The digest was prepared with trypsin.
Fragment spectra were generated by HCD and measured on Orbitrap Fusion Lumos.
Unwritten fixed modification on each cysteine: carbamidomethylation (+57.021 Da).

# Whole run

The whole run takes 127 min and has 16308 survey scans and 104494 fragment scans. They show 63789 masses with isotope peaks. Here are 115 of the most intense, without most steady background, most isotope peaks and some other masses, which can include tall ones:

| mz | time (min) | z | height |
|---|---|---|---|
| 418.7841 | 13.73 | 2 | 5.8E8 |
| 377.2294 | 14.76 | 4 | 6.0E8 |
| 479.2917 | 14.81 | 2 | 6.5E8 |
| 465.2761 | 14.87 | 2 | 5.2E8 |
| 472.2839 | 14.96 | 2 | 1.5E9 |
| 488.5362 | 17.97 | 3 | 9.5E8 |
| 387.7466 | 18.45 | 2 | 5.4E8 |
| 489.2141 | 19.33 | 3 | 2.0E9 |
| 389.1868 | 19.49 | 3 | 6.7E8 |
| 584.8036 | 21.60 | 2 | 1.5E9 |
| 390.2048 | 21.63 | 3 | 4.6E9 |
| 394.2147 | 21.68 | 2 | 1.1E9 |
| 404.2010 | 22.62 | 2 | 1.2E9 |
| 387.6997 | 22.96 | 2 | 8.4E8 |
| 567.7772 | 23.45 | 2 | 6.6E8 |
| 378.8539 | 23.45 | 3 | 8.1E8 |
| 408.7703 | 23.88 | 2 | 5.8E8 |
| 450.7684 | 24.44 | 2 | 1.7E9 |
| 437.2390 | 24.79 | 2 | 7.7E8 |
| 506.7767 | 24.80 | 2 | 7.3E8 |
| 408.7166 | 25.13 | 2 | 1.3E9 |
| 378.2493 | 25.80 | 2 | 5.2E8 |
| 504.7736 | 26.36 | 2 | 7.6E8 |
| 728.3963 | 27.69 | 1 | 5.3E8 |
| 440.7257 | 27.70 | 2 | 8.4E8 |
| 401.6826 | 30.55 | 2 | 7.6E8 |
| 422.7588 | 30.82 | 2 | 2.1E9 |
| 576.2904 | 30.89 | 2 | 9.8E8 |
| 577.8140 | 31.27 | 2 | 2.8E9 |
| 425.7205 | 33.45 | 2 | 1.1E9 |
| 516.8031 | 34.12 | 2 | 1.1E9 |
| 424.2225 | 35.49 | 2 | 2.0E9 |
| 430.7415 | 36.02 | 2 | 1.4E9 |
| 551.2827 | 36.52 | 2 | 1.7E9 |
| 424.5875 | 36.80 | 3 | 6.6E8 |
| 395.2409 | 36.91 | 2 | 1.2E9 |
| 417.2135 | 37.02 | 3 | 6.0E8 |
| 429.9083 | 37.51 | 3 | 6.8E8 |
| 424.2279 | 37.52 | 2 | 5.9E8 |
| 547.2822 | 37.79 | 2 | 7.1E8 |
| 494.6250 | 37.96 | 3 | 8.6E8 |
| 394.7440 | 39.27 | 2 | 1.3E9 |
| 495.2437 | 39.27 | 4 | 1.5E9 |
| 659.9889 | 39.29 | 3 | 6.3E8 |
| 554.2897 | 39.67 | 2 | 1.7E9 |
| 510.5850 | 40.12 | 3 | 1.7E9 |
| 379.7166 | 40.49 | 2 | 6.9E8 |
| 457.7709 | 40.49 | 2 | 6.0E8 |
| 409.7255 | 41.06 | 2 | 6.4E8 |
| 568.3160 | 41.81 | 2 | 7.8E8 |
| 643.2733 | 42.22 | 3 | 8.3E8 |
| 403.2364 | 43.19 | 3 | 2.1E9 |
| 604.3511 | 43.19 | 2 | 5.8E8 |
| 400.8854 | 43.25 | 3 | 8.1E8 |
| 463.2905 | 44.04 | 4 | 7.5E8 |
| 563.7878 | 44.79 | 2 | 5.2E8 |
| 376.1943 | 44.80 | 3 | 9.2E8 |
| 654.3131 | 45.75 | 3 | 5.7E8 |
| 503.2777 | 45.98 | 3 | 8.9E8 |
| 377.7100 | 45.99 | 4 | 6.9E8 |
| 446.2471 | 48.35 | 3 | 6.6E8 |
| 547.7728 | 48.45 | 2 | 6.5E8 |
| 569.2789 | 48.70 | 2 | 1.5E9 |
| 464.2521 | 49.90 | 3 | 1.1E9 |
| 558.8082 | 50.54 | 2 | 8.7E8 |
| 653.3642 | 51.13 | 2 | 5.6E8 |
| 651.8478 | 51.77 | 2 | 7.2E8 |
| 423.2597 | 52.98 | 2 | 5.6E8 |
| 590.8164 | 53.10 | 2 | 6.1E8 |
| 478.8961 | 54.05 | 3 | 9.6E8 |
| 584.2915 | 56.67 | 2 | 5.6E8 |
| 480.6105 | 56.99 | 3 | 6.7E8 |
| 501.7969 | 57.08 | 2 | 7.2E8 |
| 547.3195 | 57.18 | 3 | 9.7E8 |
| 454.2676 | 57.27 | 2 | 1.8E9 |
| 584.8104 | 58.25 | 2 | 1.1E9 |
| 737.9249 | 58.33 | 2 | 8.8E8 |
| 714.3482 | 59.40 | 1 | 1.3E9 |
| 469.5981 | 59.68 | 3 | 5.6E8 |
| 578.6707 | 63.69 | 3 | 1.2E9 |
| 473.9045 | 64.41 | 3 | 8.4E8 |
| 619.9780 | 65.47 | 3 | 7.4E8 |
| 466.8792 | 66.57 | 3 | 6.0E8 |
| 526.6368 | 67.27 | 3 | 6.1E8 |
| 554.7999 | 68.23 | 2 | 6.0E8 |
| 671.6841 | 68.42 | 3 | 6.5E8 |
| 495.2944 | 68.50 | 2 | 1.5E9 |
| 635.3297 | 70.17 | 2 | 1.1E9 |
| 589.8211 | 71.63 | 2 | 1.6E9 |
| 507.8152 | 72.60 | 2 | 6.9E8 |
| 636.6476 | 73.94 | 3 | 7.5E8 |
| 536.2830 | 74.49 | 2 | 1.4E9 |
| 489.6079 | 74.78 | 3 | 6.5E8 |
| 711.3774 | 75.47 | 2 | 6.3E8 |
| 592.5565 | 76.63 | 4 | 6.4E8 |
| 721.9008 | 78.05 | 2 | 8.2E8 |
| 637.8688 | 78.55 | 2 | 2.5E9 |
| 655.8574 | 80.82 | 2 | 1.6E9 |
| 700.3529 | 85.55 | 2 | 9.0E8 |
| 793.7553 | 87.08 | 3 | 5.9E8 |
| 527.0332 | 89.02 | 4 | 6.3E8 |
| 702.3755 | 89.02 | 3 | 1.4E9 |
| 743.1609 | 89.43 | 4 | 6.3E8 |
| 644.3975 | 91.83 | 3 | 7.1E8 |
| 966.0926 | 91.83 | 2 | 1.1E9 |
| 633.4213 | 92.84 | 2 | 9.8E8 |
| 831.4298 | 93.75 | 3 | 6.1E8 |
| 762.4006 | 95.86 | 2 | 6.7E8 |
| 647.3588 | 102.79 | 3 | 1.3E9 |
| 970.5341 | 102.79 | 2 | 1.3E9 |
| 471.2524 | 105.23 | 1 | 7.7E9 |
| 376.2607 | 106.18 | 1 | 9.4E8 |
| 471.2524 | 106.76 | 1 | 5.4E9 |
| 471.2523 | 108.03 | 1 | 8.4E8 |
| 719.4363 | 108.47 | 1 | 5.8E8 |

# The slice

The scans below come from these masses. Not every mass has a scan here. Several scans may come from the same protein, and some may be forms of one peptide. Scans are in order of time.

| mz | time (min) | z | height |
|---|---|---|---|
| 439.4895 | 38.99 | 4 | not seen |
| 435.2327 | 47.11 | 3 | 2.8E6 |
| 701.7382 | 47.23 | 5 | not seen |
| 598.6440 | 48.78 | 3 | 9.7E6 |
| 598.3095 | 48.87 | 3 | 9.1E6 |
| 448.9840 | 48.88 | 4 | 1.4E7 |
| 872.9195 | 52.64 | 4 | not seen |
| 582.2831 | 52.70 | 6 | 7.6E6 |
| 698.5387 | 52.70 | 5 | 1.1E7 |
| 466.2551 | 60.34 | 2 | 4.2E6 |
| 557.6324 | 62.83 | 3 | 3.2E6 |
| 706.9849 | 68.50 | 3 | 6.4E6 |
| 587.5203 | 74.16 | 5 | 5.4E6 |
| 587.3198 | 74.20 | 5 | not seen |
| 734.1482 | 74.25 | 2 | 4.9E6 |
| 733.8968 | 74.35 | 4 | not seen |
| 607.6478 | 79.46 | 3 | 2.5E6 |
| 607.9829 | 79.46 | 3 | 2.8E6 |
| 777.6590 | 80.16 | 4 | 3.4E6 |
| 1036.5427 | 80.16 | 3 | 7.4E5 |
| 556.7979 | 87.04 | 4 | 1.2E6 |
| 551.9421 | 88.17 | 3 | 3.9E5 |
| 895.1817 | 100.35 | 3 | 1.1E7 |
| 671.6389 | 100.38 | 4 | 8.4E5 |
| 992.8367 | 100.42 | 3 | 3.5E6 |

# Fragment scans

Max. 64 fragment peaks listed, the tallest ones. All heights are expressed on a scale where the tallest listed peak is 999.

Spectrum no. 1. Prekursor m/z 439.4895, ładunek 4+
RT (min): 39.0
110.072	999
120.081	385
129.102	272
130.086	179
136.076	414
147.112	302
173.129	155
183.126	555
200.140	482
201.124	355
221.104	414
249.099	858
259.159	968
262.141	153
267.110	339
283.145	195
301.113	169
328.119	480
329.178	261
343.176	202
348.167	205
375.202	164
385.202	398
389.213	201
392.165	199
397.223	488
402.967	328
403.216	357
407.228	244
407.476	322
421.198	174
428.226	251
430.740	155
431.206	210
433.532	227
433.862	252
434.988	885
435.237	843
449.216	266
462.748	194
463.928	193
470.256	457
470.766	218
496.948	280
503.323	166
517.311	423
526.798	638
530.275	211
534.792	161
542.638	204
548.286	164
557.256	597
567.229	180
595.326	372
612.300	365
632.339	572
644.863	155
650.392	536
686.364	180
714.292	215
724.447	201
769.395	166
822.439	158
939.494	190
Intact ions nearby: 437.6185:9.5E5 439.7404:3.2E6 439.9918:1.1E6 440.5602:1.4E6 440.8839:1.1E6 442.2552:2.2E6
Call: EHVTVHLGLHDVRDK, 99%
Matched peaks: 110.072 imm. H, 259.159 y4++, 434.988 precursor-H2O++++, 249.099 b2-H2O, 435.237 precursor-NH3++++, 526.798 y9++, 632.339 y5, 397.223 y10+++, 470.256 y8++, 517.311 y4, 385.202 y6++, 595.326 y10++, 201.124 internal VT, 267.110 b2, 407.476 y14++++ M+1, 147.112 y1, 496.948 y13+++, 129.102 y1-H2O, 449.216 b4-H2O, 428.226 b8-H2O++, 407.228 y14++++, 348.167 b3-H2O, 542.638 y14+++, 343.176 b6-H2O++, 463.928 y12+++, 939.494 y8, 130.086 y1-NH3, 769.395 y6, 375.202 b10+++, 548.286 b5-H2O, 644.863 y11++, 173.129 internal VT-CO, 262.141 y2

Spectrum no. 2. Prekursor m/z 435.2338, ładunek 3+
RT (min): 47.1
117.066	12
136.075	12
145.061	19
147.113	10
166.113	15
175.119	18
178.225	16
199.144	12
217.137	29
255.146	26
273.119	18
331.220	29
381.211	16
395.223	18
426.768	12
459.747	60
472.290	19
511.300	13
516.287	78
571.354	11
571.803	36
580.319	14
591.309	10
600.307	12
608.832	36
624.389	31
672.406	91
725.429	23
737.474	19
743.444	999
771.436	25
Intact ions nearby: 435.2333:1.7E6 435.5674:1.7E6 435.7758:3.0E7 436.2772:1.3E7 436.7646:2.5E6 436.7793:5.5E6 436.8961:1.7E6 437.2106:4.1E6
Call: SGQIEVIMDRR, 99%
Matched peaks: 516.287 y8++, 459.747 y7++, 571.803 y9-NH3++, 608.832 y10++, 331.220 y2, 771.436 y6-H2O, 145.061 b2, 175.119 y1, 273.119 b3, 395.223 y6++, 166.113 y2++, 580.319 y9++, 117.066 a2, 600.307 y10-NH3++

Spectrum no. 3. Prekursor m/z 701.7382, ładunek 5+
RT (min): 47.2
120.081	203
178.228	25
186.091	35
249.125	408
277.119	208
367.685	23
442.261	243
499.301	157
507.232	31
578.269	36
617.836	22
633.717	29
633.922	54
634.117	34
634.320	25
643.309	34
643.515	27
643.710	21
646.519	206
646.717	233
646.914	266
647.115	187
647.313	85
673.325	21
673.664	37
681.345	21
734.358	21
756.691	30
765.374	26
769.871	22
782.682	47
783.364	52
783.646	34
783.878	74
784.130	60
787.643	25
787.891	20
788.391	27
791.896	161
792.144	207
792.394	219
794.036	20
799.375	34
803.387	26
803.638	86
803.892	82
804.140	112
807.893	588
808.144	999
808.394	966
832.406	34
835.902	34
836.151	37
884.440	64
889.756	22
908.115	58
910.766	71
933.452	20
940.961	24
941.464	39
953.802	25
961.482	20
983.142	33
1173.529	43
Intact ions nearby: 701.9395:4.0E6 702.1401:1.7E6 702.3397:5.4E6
Call: FEPGQSHAGVVQYSHNQM[Oxidation]QEHVDLRDPNIR, 90%
Matched peaks: 249.125 a2, 646.914 y28^5 M+2, 442.261 y7++, 646.717 y28^5 M+1, 277.119 b2, 646.519 y28^5, 120.081 imm. F, 647.115 y28^5 M+3, 499.301 y4, 884.440 y22+++, 908.115 y23+++, 941.464 y15++ M+1, 673.664 y16+++ M+1, 578.269 internal PGQSHA, 832.406 y20+++, 799.375 y19+++, 507.232 internal PGQSH, 756.691 y18+++, 953.802 y24+++, 940.961 y15++, 617.836 y10++, 673.325 y16+++

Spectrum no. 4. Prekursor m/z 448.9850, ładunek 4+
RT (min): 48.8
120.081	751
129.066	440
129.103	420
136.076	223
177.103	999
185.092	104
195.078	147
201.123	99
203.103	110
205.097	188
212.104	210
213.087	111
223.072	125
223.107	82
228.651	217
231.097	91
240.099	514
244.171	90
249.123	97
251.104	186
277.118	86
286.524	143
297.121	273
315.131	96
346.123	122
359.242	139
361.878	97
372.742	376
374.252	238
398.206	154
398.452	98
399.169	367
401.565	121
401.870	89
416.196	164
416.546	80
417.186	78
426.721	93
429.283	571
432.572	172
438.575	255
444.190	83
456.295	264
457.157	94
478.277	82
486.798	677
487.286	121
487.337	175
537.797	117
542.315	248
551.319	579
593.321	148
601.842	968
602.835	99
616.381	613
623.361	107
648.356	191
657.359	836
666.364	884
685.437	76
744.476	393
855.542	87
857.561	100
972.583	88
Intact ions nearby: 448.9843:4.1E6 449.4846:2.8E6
Call: EQGFETEDIKEIARK, 99%
Matched peaks: 177.103 internal GF-CO, 601.842 y10++, 666.364 y11++, 657.359 y11-H2O++, 120.081 imm. F, 486.798 y8++, 616.381 y5, 551.319 y9++, 429.283 y7++, 240.099 b2-H2O, 129.103 y1-H2O, 744.476 y6, 372.742 y6++, 297.121 b3-H2O, 542.315 y9-H2O++, 374.252 y3, 205.097 internal GF, 487.337 y4, 286.524 y7+++, 346.123 internal TED, 401.565 y10+++, 213.087 internal ET-H2O, 203.103 internal ET-CO, 857.561 y7, 249.123 internal FE-CO, 315.131 b3, 231.097 internal ET, 244.171 y4++, 972.583 y8, 277.118 internal FE, 444.190 b4-H2O

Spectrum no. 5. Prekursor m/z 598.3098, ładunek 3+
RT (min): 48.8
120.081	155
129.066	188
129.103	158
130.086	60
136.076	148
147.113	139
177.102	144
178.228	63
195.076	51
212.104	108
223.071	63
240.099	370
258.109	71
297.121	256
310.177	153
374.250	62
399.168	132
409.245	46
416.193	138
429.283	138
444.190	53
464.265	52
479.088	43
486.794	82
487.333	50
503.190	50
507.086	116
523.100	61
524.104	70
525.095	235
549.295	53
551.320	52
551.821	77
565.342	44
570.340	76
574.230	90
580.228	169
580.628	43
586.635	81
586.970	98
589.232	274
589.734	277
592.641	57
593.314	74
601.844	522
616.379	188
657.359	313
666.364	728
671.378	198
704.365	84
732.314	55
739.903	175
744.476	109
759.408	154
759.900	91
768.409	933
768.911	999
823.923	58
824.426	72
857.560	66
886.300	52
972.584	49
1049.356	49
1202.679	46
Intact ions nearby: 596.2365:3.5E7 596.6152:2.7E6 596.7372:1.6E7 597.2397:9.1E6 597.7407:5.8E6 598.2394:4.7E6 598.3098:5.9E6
Same neutral mass as scan 4, at another charge and at about the same time. Recurring here: that scan's y6, y7, y7++, y8, y8++, y9++, y10++ and y11++.
Call: EQGFETEDIKEIARK, 99%
Matched peaks: 768.911 y13++ M+1, 768.409 y13++, 666.364 y11++, 601.844 y10++, 240.099 b2-H2O, 657.359 y11-H2O++, 297.121 b3-H2O, 616.379 y5, 739.903 y12++, 129.103 y1-H2O, 120.081 imm. F, 759.408 y13-H2O++, 147.113 y1, 429.283 y7++, 744.476 y6, 759.900 y13-NH3++, 486.794 y8++, 824.426 y14-NH3++ M+1, 258.109 b2, 857.560 y7, 374.250 y3, 130.086 y1-NH3, 823.923 y14-NH3++, 444.190 b4-H2O, 551.320 y9++, 487.333 y4, 972.584 y8, 1202.679 y10

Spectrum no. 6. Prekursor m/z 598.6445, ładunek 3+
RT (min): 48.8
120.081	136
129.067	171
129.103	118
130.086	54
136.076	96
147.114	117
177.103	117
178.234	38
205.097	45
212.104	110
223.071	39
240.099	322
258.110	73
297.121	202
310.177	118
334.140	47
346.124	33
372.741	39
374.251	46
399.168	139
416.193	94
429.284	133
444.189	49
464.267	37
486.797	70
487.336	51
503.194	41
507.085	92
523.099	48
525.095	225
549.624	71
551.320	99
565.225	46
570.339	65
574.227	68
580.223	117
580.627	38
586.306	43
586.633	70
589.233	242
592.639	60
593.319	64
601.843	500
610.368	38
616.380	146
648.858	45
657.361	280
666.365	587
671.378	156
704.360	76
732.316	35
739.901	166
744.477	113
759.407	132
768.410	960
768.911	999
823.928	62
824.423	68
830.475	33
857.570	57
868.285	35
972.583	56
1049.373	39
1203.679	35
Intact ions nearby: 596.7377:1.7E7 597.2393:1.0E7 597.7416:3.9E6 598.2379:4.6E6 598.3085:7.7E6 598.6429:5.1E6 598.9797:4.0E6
Call: EQGFETEDIKEIARK as its M+1 isotope, 99%
Matched peaks: 768.911 y13++ M+1, 768.410 y13++, 666.365 y11++, 601.843 y10++, 240.099 b2-H2O, 657.361 y11-H2O++, 297.121 b3-H2O, 739.901 y12++, 616.380 y5, 120.081 imm. F, 429.284 y7++, 759.407 y13-H2O++, 129.103 y1-H2O, 177.103 internal GF-CO, 147.114 y1, 744.477 y6, 551.320 y9++, 258.110 b2, 486.797 y8++, 824.423 y14-NH3++ M+1, 823.928 y14-NH3++, 592.639 precursor-NH3+++, 972.583 y8, 130.086 y1-NH3, 487.336 y4, 444.189 b4-H2O, 334.140 internal GFE, 374.251 y3, 205.097 internal GF, 372.741 y6++, 346.124 internal TED

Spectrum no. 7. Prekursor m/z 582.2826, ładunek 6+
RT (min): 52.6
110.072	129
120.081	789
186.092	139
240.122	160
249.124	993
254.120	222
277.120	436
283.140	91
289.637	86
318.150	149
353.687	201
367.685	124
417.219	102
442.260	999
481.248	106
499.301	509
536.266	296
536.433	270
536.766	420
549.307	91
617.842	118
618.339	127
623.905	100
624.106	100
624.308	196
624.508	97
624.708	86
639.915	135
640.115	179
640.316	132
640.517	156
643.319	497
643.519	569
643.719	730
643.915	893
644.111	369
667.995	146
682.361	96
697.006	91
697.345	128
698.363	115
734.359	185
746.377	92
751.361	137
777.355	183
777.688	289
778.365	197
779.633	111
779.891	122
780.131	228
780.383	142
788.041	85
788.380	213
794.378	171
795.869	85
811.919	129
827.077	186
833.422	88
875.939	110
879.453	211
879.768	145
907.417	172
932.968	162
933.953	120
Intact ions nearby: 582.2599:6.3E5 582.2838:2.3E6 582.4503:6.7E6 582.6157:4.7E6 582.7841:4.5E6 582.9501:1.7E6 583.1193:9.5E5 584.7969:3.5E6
Compared with scan 3, the neutral mass is about 16.00 Da lighter. The peaks in common include scan 3's b2, y4, y7++ and y10++. Shifted by that mass, divided by the ion's charge: that scan's y15++ to 932.968, y16+++ to 667.995, y18+++ to 751.361, y20+++ to 827.077.
Call: FEPGQSHAGVVQYSHNQMQEHVDLRDPNIR, 90%
Matched peaks: 442.260 y7++, 249.124 a2, 120.081 imm. F, 499.301 y4, 277.120 b2, 536.266 y28^6, 536.433 y28^6 M+1, 827.077 y20+++, 932.968 y15++, 667.995 y16+++, 751.361 y18+++, 110.072 imm. H, 811.919 y13++, 697.345 y17+++ M+1, 618.339 y10++ M+1, 617.842 y10++, 875.939 y14++, 682.361 y11++, 697.006 y17+++, 283.140 internal PGQ, 549.307 y9++

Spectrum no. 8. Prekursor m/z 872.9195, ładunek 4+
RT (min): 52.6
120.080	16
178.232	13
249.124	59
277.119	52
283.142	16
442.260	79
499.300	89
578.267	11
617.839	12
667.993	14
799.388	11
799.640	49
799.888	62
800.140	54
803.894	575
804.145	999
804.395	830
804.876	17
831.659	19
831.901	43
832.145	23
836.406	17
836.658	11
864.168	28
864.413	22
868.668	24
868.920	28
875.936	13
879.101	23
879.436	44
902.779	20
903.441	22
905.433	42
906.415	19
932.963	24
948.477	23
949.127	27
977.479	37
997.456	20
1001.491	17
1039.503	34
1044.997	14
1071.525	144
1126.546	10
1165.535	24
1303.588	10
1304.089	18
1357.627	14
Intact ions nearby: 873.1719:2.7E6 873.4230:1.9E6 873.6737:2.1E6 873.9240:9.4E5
Same neutral mass as scan 7, in a different charge state and at about the same time. The peaks in common include that scan's b2, y4, y7++, y10++, y14++, y15++ and y16+++.
Call: FEPGQSHAGVVQYSHNQMQEHVDLRDPNIR, 90%
Matched peaks: 804.145 y28++++ M+1, 804.395 y28++++ M+2, 803.894 y28++++, 1071.525 y28+++, 499.300 y4, 442.260 y7++, 249.124 a2, 277.119 b2, 879.436 y22+++ M+1, 977.479 y25+++, 868.920 precursor-NH3++++ M+1, 932.963 y15++, 868.668 precursor-NH3++++, 879.101 y22+++, 948.477 y24+++, 997.456 b26+++, 902.779 y23+++, 1304.089 b23++ M+1, 1001.491 y16++, 120.080 imm. F, 1044.997 y17++, 667.993 y16+++, 875.936 y14++, 617.839 y10++, 1126.546 y18++, 1303.588 b23++

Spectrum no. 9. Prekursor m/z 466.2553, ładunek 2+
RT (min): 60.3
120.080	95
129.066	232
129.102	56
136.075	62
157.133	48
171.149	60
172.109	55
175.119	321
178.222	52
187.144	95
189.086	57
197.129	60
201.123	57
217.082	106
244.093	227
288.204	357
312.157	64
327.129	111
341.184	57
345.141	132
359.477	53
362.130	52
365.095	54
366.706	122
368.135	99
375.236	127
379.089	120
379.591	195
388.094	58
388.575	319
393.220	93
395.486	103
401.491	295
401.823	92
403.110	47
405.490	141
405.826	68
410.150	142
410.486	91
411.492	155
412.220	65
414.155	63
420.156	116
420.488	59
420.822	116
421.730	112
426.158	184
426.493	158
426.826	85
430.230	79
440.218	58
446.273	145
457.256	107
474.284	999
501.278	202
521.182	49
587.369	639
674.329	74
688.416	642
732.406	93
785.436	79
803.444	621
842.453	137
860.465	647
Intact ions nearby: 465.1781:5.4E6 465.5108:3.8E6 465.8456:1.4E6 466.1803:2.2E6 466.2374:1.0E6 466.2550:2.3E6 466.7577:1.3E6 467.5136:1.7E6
Call: AGDTLWLR, 99%
Matched peaks: 474.284 y3, 860.465 y7, 688.416 y5, 587.369 y4, 803.444 y6, 288.204 y2, 175.119 y1, 129.066 b2, 244.093 b3, 842.453 y7-H2O, 345.141 b4, 421.730 y7-H2O++, 327.129 b4-H2O, 217.082 internal DT, 393.220 y6-H2O++, 785.436 y6-H2O, 440.218 b5-H2O, 189.086 internal DT-CO

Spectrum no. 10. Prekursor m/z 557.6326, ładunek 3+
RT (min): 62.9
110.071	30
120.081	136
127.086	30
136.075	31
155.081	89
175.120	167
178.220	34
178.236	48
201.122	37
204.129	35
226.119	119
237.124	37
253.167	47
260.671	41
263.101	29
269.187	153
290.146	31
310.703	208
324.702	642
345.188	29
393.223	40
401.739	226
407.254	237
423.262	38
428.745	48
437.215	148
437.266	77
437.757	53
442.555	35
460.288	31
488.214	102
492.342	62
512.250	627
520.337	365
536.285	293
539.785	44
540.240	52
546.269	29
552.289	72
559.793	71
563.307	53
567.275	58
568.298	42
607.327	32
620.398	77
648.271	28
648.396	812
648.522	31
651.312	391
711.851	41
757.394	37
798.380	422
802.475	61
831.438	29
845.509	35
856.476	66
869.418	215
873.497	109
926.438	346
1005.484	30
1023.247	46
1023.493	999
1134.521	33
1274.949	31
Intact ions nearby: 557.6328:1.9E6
Call: IRHIQPGAFDVFDR, 99%
Matched peaks: 1023.493 y9, 648.396 b5, 324.702 b5++, 512.250 y9++, 798.380 y6, 651.312 y5, 520.337 b4, 926.438 y8, 536.285 y4, 407.254 b3, 401.739 b7++, 869.418 y7, 175.120 y1, 437.215 y3, 120.081 imm. F, 226.119 internal QP, 488.214 internal PGAFD, 155.081 internal PG, 620.398 a5, 559.793 b10-NH3++, 856.476 b8-NH3, 492.342 a4, 802.475 b7, 567.275 y10-H2O++, 428.745 b8-NH3++, 253.167 b2-NH3, 260.671 b4++, 393.223 b7-NH3++, 204.129 b3++, 1134.521 y10-NH3, 290.146 y2, 127.086 b2-NH3++, 110.071 imm. H, 1005.484 y9-H2O, 263.101 internal FD

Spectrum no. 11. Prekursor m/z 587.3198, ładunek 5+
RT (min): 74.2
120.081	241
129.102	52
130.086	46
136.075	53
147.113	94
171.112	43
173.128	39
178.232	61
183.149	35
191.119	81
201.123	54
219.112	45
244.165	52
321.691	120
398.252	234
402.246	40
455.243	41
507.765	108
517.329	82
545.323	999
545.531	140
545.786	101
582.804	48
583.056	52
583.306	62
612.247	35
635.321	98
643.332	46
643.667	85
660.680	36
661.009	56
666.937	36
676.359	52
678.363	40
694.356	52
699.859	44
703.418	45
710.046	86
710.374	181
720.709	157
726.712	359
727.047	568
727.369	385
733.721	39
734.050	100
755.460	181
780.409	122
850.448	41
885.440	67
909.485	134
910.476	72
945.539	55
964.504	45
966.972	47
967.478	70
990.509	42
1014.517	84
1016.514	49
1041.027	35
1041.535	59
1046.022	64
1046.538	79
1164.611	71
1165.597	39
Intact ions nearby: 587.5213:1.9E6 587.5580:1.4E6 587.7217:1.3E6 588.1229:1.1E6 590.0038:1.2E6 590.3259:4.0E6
Call: RLQFPLPTSQRPLEPGTPHWANYVK, 90%
Matched peaks: 545.323 b4, 727.047 y19+++ M+1, 726.712 y19+++, 120.081 imm. F, 398.252 b3, 755.460 b6, 780.409 y6, 321.691 b5++, 507.765 y8++, 635.321 y11++, 147.113 y1, 1014.517 y8, 517.329 a4, 191.119 b3-NH3++, 1041.535 y18++ M+1, 661.009 y17+++ M+1, 136.075 imm. Y, 129.102 y1-H2O, 694.356 y18+++, 130.086 y1-NH3, 990.509 y17++, 660.680 y17+++, 1041.027 y18++

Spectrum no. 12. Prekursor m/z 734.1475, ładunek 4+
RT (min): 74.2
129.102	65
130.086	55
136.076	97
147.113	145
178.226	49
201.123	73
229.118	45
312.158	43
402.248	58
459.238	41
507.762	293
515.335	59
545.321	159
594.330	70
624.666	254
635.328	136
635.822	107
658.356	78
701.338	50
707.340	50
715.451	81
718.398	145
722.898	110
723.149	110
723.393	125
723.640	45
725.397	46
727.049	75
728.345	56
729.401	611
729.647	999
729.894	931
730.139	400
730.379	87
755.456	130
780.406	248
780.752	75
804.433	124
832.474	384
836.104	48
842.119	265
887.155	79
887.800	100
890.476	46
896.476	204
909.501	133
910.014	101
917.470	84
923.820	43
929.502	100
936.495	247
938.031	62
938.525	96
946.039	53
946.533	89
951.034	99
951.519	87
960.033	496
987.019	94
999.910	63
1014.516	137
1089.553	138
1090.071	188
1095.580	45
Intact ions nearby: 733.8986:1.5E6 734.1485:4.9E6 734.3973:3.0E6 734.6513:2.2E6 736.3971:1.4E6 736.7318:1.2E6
Call: RLQFPLPTSQRPLEPGTPHWANYVK as its M+1 isotope, 90%
Matched peaks: 729.647 precursor-NH3++++, 729.894 precursor-NH3++++ M+1, 729.401 precursor-H2O++++, 960.033 b17++, 730.139 precursor-NH3++++ M+2, 832.474 b14++, 507.762 y8++, 842.119 b22+++, 780.406 y6, 896.476 b23+++, 545.321 b4, 718.398 b19+++, 147.113 y1, 1089.553 y19++, 1014.516 y8, 635.328 y11++, 909.501 b16++, 755.456 b6, 929.502 b24+++, 951.034 b17-H2O++, 136.076 imm. Y, 951.519 b17-NH3++, 917.470 y7, 594.330 y5, 129.102 y1-H2O, 130.086 y1-NH3, 459.238 y7++

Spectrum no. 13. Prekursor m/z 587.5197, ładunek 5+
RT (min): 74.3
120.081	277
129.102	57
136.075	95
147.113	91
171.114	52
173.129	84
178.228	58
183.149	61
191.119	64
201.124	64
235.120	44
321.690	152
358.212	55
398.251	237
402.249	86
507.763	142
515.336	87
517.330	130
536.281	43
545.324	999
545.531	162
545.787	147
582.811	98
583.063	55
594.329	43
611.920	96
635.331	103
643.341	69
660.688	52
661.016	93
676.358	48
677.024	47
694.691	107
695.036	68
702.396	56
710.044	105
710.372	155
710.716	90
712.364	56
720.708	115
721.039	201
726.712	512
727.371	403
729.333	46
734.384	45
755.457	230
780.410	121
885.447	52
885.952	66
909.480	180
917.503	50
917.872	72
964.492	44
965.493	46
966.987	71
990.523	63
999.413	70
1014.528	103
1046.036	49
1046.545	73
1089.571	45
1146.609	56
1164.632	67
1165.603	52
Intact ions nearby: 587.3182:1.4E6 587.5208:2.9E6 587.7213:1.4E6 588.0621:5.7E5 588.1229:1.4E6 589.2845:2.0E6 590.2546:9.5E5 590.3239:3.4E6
Call: RLQFPLPTSQRPLEPGTPHWANYVK as its M+1 isotope, 90%
Matched peaks: 545.324 b4, 726.712 y19+++, 120.081 imm. F, 398.251 b3, 755.457 b6, 321.690 b5++, 507.763 y8++, 517.330 a4, 780.410 y6, 635.331 y11++, 1014.528 y8, 136.075 imm. Y, 147.113 y1, 191.119 b3-NH3++, 990.523 y17++, 129.102 y1-H2O, 702.396 b12-H2O++, 358.212 internal FPL, 660.688 y17+++, 1089.571 y19++, 235.120 internal PH, 594.329 y5

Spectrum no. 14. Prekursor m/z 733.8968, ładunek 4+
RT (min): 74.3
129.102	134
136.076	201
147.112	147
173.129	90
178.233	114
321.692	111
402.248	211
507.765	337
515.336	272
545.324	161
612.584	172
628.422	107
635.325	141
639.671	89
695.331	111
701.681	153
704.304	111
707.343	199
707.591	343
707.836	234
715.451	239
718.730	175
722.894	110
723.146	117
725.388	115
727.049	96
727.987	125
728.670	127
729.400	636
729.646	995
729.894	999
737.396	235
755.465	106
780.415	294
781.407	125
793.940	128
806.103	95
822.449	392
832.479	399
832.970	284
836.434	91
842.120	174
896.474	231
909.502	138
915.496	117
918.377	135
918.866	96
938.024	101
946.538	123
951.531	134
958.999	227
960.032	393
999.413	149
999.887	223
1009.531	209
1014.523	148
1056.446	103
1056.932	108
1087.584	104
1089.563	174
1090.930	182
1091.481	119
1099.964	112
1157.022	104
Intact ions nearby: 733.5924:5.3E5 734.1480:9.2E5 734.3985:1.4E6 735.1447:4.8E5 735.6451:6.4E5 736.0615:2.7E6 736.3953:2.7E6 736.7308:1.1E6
Same neutral mass as scan 11, at another charge and at about the same time. The peaks in common include scan 11's b4, b5++, b6, y1, y6, y8, y8++ and y11++.
Call: RLQFPLPTSQRPLEPGTPHWANYVK, 90%
Matched peaks: 729.894 precursor-NH3++++ M+1, 729.646 precursor-NH3++++, 729.400 precursor-H2O++++, 832.479 b14++, 960.032 b17++, 507.765 y8++, 780.415 y6, 896.474 b23+++, 136.076 imm. Y, 842.120 b22+++, 1089.563 y19++, 545.324 b4, 1014.523 y8, 147.112 y1, 635.325 y11++, 909.502 b16++, 129.102 y1-H2O, 951.531 b17-NH3++, 321.692 b5++, 755.465 b6

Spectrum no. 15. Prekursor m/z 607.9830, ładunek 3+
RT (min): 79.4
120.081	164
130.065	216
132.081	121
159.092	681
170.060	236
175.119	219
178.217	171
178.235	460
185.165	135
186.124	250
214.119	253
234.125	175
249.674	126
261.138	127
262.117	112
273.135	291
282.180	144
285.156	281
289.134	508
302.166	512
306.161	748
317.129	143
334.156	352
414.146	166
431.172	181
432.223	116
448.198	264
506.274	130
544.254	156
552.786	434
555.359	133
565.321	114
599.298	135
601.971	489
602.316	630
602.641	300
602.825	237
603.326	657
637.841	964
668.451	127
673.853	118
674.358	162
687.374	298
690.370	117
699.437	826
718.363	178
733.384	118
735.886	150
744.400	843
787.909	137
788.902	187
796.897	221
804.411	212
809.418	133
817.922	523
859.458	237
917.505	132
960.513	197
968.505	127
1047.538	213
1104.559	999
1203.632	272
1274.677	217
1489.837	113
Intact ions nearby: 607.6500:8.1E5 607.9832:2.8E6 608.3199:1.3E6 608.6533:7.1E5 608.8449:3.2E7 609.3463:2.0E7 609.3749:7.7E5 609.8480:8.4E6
Call: WFNVAVGSTCPWLKR as its M+1 isotope, 99%
Matched peaks: 1104.559 y9, 637.841 y11++, 744.400 y13++, 699.437 y5, 306.161 a2, 159.092 imm. W, 602.316 y10++, 817.922 y14++, 601.971 precursor-NH3+++, 552.786 y9++, 334.156 b2, 687.374 y12++, 285.156 internal NVA, 1203.632 y10, 448.198 b3, 214.119 internal NV, 186.124 internal NV-CO, 859.458 y6, 175.119 y1, 1274.677 y11, 1047.538 y8, 960.513 y7, 431.172 b3-NH3, 234.125 internal FN-CO, 120.081 imm. F, 735.886 y13-NH3++, 809.418 y14-NH3++, 432.223 internal FNVA, 262.117 internal FN

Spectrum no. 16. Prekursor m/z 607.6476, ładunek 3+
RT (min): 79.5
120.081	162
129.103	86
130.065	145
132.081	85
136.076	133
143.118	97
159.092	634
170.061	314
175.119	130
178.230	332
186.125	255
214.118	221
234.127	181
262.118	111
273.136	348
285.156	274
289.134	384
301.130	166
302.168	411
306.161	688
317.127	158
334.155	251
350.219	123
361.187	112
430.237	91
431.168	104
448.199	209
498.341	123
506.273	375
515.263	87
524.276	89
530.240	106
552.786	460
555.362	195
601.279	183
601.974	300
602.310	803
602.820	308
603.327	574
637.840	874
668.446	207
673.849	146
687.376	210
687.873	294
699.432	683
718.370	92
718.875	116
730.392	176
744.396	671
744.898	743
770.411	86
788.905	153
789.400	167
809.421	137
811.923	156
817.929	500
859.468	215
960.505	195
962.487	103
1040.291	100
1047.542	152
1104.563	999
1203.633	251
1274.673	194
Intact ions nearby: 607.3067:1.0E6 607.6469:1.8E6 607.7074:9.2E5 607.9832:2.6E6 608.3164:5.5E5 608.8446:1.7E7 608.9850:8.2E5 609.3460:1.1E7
Call: WFNVAVGSTCPWLKR, 99%
Matched peaks: 1104.563 y9, 637.840 y11++, 744.898 y13++ M+1, 306.161 a2, 699.432 y5, 744.396 y13++, 159.092 imm. W, 817.929 y14++, 552.786 y9++, 601.974 precursor-NH3+++, 687.873 y12++ M+1, 285.156 internal NVA, 186.125 internal NV-CO, 334.155 b2, 1203.633 y10, 214.118 internal NV, 859.468 y6, 687.376 y12++, 448.199 b3, 960.505 y7, 1274.673 y11, 601.279 b5-NH3, 120.081 imm. F, 1047.542 y8, 809.421 y14-NH3++, 175.119 y1, 350.219 y5++, 361.187 internal FNV, 262.118 internal FN, 530.240 b4-NH3, 431.168 b3-NH3, 962.487 b9, 430.237 y6++, 524.276 y8++, 515.263 y8-H2O++

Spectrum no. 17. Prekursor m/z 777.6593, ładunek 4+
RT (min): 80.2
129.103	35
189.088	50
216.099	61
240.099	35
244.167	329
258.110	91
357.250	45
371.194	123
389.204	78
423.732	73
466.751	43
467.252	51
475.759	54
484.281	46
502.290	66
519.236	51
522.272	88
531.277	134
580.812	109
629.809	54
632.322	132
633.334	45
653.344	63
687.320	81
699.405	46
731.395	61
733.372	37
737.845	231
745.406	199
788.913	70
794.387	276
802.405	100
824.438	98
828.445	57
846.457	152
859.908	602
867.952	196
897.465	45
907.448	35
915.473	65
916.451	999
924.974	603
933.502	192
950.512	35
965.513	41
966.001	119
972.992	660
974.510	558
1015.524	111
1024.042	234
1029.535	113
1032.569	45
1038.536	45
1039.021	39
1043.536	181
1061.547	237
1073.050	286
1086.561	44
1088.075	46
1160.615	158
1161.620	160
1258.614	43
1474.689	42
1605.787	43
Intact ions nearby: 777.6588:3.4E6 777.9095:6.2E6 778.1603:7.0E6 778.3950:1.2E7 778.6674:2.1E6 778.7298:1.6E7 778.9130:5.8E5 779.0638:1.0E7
Call: FAHYIITSQVVNSADTAKEVSFNVEIPK, 99%
Matched peaks: 916.451 y17-NH3++, 924.974 y17++, 974.510 y18++, 244.167 y2, 1061.547 b9, 1024.042 y19++, 745.406 b6, 867.952 y16++, 933.502 y8, 1043.536 b9-H2O, 1161.620 y10, 1160.615 b10, 846.457 b7, 531.277 b9++, 632.322 b5, 966.001 y18-NH3++, 1029.535 b19-H2O++, 1015.524 y19-NH3++, 580.812 b10++, 824.438 y15++, 522.272 b9-H2O++, 423.732 b7++, 788.913 y14++, 915.473 b8-H2O, 731.395 y13++, 216.099 internal SQ, 828.445 b7-H2O, 519.236 b4, 467.252 b8++, 699.405 y6, 1088.075 b20++, 1038.536 b19++, 357.250 y3, 1032.569 y9, 965.513 y18-H2O++, 129.103 y1-H2O
Probably mixed in: STSIIIMLTDGDANVGESRPEK/3 at m/z 778.40, with 189.088 b2, 389.204 b4, 502.290 b5, 802.405 y7, 1086.561 y10, 1258.614 y12, 1474.689 y14

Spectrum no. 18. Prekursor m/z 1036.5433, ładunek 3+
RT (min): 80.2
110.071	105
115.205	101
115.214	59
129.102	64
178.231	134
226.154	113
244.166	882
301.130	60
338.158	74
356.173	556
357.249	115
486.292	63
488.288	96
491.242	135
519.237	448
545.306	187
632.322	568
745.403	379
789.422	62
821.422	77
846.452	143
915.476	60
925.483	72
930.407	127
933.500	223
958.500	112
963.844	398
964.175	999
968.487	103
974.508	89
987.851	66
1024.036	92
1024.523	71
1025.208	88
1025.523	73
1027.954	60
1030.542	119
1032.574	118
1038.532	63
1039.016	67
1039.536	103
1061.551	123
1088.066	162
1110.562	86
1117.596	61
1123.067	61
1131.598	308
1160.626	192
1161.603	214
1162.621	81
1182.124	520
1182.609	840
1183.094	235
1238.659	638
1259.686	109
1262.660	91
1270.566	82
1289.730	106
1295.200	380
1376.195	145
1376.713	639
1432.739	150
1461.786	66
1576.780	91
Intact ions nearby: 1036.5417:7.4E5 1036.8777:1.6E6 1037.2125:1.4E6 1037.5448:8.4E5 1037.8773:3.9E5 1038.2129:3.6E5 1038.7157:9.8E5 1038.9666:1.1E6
Same neutral mass as scan 17, in a different charge state and at about the same time. Shared peaks include that scan's b19++, b20++, y2, y3, y9, y10, y18++ and y19++.
Call: FAHYIITSQVVNSADTAKEVSFNVEIPK, 99%
Matched peaks: 964.175 y26+++ M+1, 244.166 y2, 1376.713 y25++, 1238.659 y23++, 632.322 b5, 356.173 b3, 1182.124 y22++, 519.237 b4, 963.844 y26+++, 1295.200 y24++, 745.403 b6, 1131.598 y21++, 933.500 b8, 1161.603 y10, 1160.626 b10, 1088.066 b20++, 1432.739 b26++, 1376.195 b25++, 846.452 b7, 491.242 a4, 1061.551 b9, 1030.542 precursor-H2O+++, 1032.574 y9, 357.249 y3, 226.154 y2-H2O, 1259.686 b11, 1289.730 y11, 110.071 imm. H, 1024.036 y19++, 974.508 y18++, 338.158 b3-H2O, 1461.786 y13, 129.102 y1-H2O, 1038.532 b19++, 486.292 y4, 1123.067 b21-NH3++, 915.476 b8-H2O, 301.130 internal HY
Probably mixed in: LVTGSDDNCAAFFEGPPFK/2 at m/z 1036.48, with 488.288 y4, 821.422 y7, 968.487 y8, 1039.536 y9, 1110.562 y10

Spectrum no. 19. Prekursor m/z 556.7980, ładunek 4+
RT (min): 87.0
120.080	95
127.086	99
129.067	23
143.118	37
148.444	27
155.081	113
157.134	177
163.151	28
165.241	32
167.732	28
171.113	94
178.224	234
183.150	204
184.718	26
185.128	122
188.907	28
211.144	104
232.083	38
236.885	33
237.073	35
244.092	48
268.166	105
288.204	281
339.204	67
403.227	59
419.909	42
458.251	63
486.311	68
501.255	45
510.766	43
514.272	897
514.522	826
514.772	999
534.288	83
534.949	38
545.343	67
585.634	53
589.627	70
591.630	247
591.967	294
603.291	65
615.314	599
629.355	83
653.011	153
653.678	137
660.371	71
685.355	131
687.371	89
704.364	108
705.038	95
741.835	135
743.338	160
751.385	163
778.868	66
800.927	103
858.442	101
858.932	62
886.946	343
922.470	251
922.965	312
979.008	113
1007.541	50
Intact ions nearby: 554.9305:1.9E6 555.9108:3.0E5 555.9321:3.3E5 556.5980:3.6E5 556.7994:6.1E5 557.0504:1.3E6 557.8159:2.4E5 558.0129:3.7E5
Call: LGPLAGDVEDHLSFLEKDLR, 99%
Matched peaks: 514.772 y18++++ M+2, 514.272 y18++++, 514.522 y18++++ M+1, 615.314 y16+++, 886.946 y15++, 922.965 y16++ M+1, 591.967 y15+++ M+1, 288.204 y2, 922.470 y16++, 591.630 y15+++, 751.385 y12++, 653.011 y17+++, 685.355 y18+++, 979.008 y17++, 704.364 y19+++, 268.166 b3, 800.927 y13++, 858.442 y14++, 120.080 imm. F, 171.113 b2, 534.288 y13+++, 629.355 y10++, 660.371 y5, 339.204 internal GPLA, 458.251 y11+++, 403.227 y3, 1007.541 y8, 244.092 internal AGD, 501.255 y12+++, 419.909 y10+++, 143.118 a2

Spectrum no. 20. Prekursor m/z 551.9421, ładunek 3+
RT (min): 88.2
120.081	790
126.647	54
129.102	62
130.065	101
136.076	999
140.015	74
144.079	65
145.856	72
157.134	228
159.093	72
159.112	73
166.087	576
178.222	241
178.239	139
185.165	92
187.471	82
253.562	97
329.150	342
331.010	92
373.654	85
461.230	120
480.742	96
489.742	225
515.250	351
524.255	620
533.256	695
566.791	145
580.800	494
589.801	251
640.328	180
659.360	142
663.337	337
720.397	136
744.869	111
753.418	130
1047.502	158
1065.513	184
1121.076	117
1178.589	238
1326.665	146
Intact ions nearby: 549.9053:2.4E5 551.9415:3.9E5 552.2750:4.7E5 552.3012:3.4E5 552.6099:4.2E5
Call: EHRQEAGLGSLFYF, 85%
Matched peaks: 136.076 imm. Y, 120.081 imm. F, 533.256 b10++, 524.255 b10-H2O++, 166.087 y1, 580.800 b11-H2O++, 329.150 y2, 663.337 b12++, 589.801 b11++, 1178.589 b11, 489.742 b9++, 1065.513 b10, 1047.502 b10-H2O, 461.230 b8++, 744.869 b13++, 480.742 b9-H2O++

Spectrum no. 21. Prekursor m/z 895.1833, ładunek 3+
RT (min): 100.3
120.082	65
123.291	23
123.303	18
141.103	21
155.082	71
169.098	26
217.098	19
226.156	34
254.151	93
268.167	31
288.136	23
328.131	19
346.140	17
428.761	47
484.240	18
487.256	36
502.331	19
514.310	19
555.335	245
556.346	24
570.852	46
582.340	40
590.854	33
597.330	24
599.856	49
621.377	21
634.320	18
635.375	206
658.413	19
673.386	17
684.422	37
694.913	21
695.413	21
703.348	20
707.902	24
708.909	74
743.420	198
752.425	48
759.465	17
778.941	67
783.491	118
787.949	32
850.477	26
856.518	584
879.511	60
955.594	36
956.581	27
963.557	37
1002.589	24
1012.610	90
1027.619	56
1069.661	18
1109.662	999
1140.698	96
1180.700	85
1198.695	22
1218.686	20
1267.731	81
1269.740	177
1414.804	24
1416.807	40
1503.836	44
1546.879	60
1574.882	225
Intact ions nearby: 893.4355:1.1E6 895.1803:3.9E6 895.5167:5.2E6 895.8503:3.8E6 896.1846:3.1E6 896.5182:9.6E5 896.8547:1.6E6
Call: APVFLRVPFLEFSAPGVPTGVELLK, 99%
Matched peaks: 1109.662 y11, 856.518 y8, 555.335 y11++, 1574.882 b14, 635.375 b11++, 743.420 b13-H2O++, 1269.740 b11, 783.491 b7, 1140.698 b10, 254.151 internal PGV, 1012.610 y10, 1180.700 y12, 1267.731 y13, 708.909 b12++, 155.082 internal PG, 778.941 b14-H2O++, 120.082 imm. F, 1546.879 a14, 1027.619 b9, 752.425 b13++, 428.761 y8++, 570.852 b10++, 1503.836 b13, 1416.807 b12, 582.340 y12-NH3++, 684.422 b6, 487.256 internal PFLE, 955.594 y9, 590.854 y12++, 787.949 b14++, 268.167 b3, 169.098 b2, 1414.804 y14, 597.330 internal PTGVEL, 707.902 y14++, 141.103 a2, 514.310 b9++, 502.331 y4, 658.413 y6, 484.240 internal PTGVE, 759.465 y7

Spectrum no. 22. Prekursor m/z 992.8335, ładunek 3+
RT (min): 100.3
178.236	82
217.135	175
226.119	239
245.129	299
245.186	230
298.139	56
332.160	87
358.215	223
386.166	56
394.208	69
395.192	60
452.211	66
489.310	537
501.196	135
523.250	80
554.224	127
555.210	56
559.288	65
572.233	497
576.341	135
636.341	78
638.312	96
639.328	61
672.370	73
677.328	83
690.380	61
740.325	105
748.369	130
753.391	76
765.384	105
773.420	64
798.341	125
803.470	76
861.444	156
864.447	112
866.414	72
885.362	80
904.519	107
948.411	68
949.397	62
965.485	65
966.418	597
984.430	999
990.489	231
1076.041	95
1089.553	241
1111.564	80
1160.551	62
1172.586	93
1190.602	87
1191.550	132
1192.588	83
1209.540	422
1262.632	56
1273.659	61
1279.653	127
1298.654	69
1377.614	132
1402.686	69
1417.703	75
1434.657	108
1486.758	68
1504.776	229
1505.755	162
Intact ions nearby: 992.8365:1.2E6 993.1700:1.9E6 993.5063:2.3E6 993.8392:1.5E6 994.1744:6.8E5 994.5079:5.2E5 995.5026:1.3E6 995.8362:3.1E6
Call: ADGEQAPESVPQPAGPEALEVTLNSPFLL, 99%
Matched peaks: 984.430 b10, 966.418 b10-H2O, 489.310 y4, 572.233 b6, 1209.540 b12, 245.129 internal PF, 226.119 internal PQ, 245.186 y2, 358.215 internal PFL, 217.135 internal PF-CO, 501.196 b5, 576.341 y5, 554.224 b6-H2O, 1434.657 b15, 904.519 y8, 332.160 internal SPF, 523.250 internal PAGPEA, 885.362 b9, 803.470 y7, 672.370 y6-H2O, 394.208 internal PQPA, 690.380 y6, 555.210 b6-NH3, 298.139 internal APE, 386.166 internal GEQA

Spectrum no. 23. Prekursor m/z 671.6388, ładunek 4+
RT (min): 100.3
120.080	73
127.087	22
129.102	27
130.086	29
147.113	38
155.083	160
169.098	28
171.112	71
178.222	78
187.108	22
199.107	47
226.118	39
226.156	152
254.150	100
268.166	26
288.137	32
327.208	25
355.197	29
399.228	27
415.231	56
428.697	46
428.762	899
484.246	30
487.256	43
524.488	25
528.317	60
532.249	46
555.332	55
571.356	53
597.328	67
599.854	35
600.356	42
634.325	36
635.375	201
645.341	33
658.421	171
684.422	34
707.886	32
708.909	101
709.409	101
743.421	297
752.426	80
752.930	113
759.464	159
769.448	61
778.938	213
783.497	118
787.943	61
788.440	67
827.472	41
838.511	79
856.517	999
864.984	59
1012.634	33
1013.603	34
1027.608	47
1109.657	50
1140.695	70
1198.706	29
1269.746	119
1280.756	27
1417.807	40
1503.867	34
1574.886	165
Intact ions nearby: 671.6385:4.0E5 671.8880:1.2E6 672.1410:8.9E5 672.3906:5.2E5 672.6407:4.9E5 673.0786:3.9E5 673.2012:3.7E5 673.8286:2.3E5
The same neutral mass as scan 21, in a different charge state and at about the same time. Shared peaks include scan 21's b14, b14++, y6, y7, y8, y8++, y11 and y11++.
Call: APVFLRVPFLEFSAPGVPTGVELLK, 99%
Matched peaks: 856.517 y8, 428.762 y8++, 743.421 b13-H2O++, 778.938 b14-H2O++, 635.375 b11++, 658.421 y6, 1574.886 b14, 155.083 internal PG, 759.464 y7, 1269.746 b11, 783.497 b7, 752.930 b13++ M+1, 709.409 b12++ M+1, 708.909 b12++, 254.150 internal PGV, 752.426 b13++, 838.511 y8-H2O, 120.080 imm. F, 171.112 internal PT-CO, 1140.695 b10, 597.328 internal PTGVEL, 788.440 b14++ M+1, 787.943 b14++, 528.317 b5, 864.984 b16++, 415.231 b4, 555.332 y11++, 1109.657 y11, 1027.608 b9, 199.107 internal PT, 487.256 internal PFLE, 827.472 b15-H2O++, 226.118 internal APG, 147.113 y1, 634.325 internal PFLEF, 684.422 b6, 484.246 internal PTGVE, 355.197 internal GVPT, 130.086 y1-NH3, 169.098 b2, 129.102 y1-H2O, 399.228 internal GVEL, 268.166 b3, 127.087 internal PG-CO

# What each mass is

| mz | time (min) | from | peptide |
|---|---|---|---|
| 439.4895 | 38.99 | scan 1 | EHVTVHLGLHDVRDK |
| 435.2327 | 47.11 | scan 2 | SGQIEVIMDRR |
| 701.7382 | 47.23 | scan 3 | FEPGQSHAGVVQYSHNQM[Oxidation]QEHVDLRDPNIR |
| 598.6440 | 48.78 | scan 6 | EQGFETEDIKEIARK as its M+1 isotope |
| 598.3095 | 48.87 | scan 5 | EQGFETEDIKEIARK |
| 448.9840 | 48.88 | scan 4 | EQGFETEDIKEIARK |
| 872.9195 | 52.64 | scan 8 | FEPGQSHAGVVQYSHNQMQEHVDLRDPNIR |
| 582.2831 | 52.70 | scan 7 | FEPGQSHAGVVQYSHNQMQEHVDLRDPNIR |
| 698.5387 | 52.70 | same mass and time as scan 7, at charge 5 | FEPGQSHAGVVQYSHNQMQEHVDLRDPNIR |
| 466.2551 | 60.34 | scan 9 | AGDTLWLR |
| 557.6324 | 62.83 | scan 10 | IRHIQPGAFDVFDR |
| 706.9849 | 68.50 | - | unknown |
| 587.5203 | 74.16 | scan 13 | RLQFPLPTSQRPLEPGTPHWANYVK as its M+1 isotope |
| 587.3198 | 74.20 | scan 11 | RLQFPLPTSQRPLEPGTPHWANYVK |
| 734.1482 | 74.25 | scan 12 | RLQFPLPTSQRPLEPGTPHWANYVK as its M+1 isotope |
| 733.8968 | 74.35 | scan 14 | RLQFPLPTSQRPLEPGTPHWANYVK |
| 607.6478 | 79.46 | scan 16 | WFNVAVGSTCPWLKR |
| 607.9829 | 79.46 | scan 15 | WFNVAVGSTCPWLKR as its M+1 isotope |
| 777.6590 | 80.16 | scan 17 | FAHYIITSQVVNSADTAKEVSFNVEIPK |
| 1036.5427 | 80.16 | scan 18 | FAHYIITSQVVNSADTAKEVSFNVEIPK |
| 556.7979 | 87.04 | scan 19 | LGPLAGDVEDHLSFLEKDLR |
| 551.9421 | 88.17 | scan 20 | EHRQEAGLGSLFYF |
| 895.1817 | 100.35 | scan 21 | APVFLRVPFLEFSAPGVPTGVELLK |
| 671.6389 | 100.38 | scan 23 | APVFLRVPFLEFSAPGVPTGVELLK |
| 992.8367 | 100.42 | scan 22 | ADGEQAPESVPQPAGPEALEVTLNSPFLL |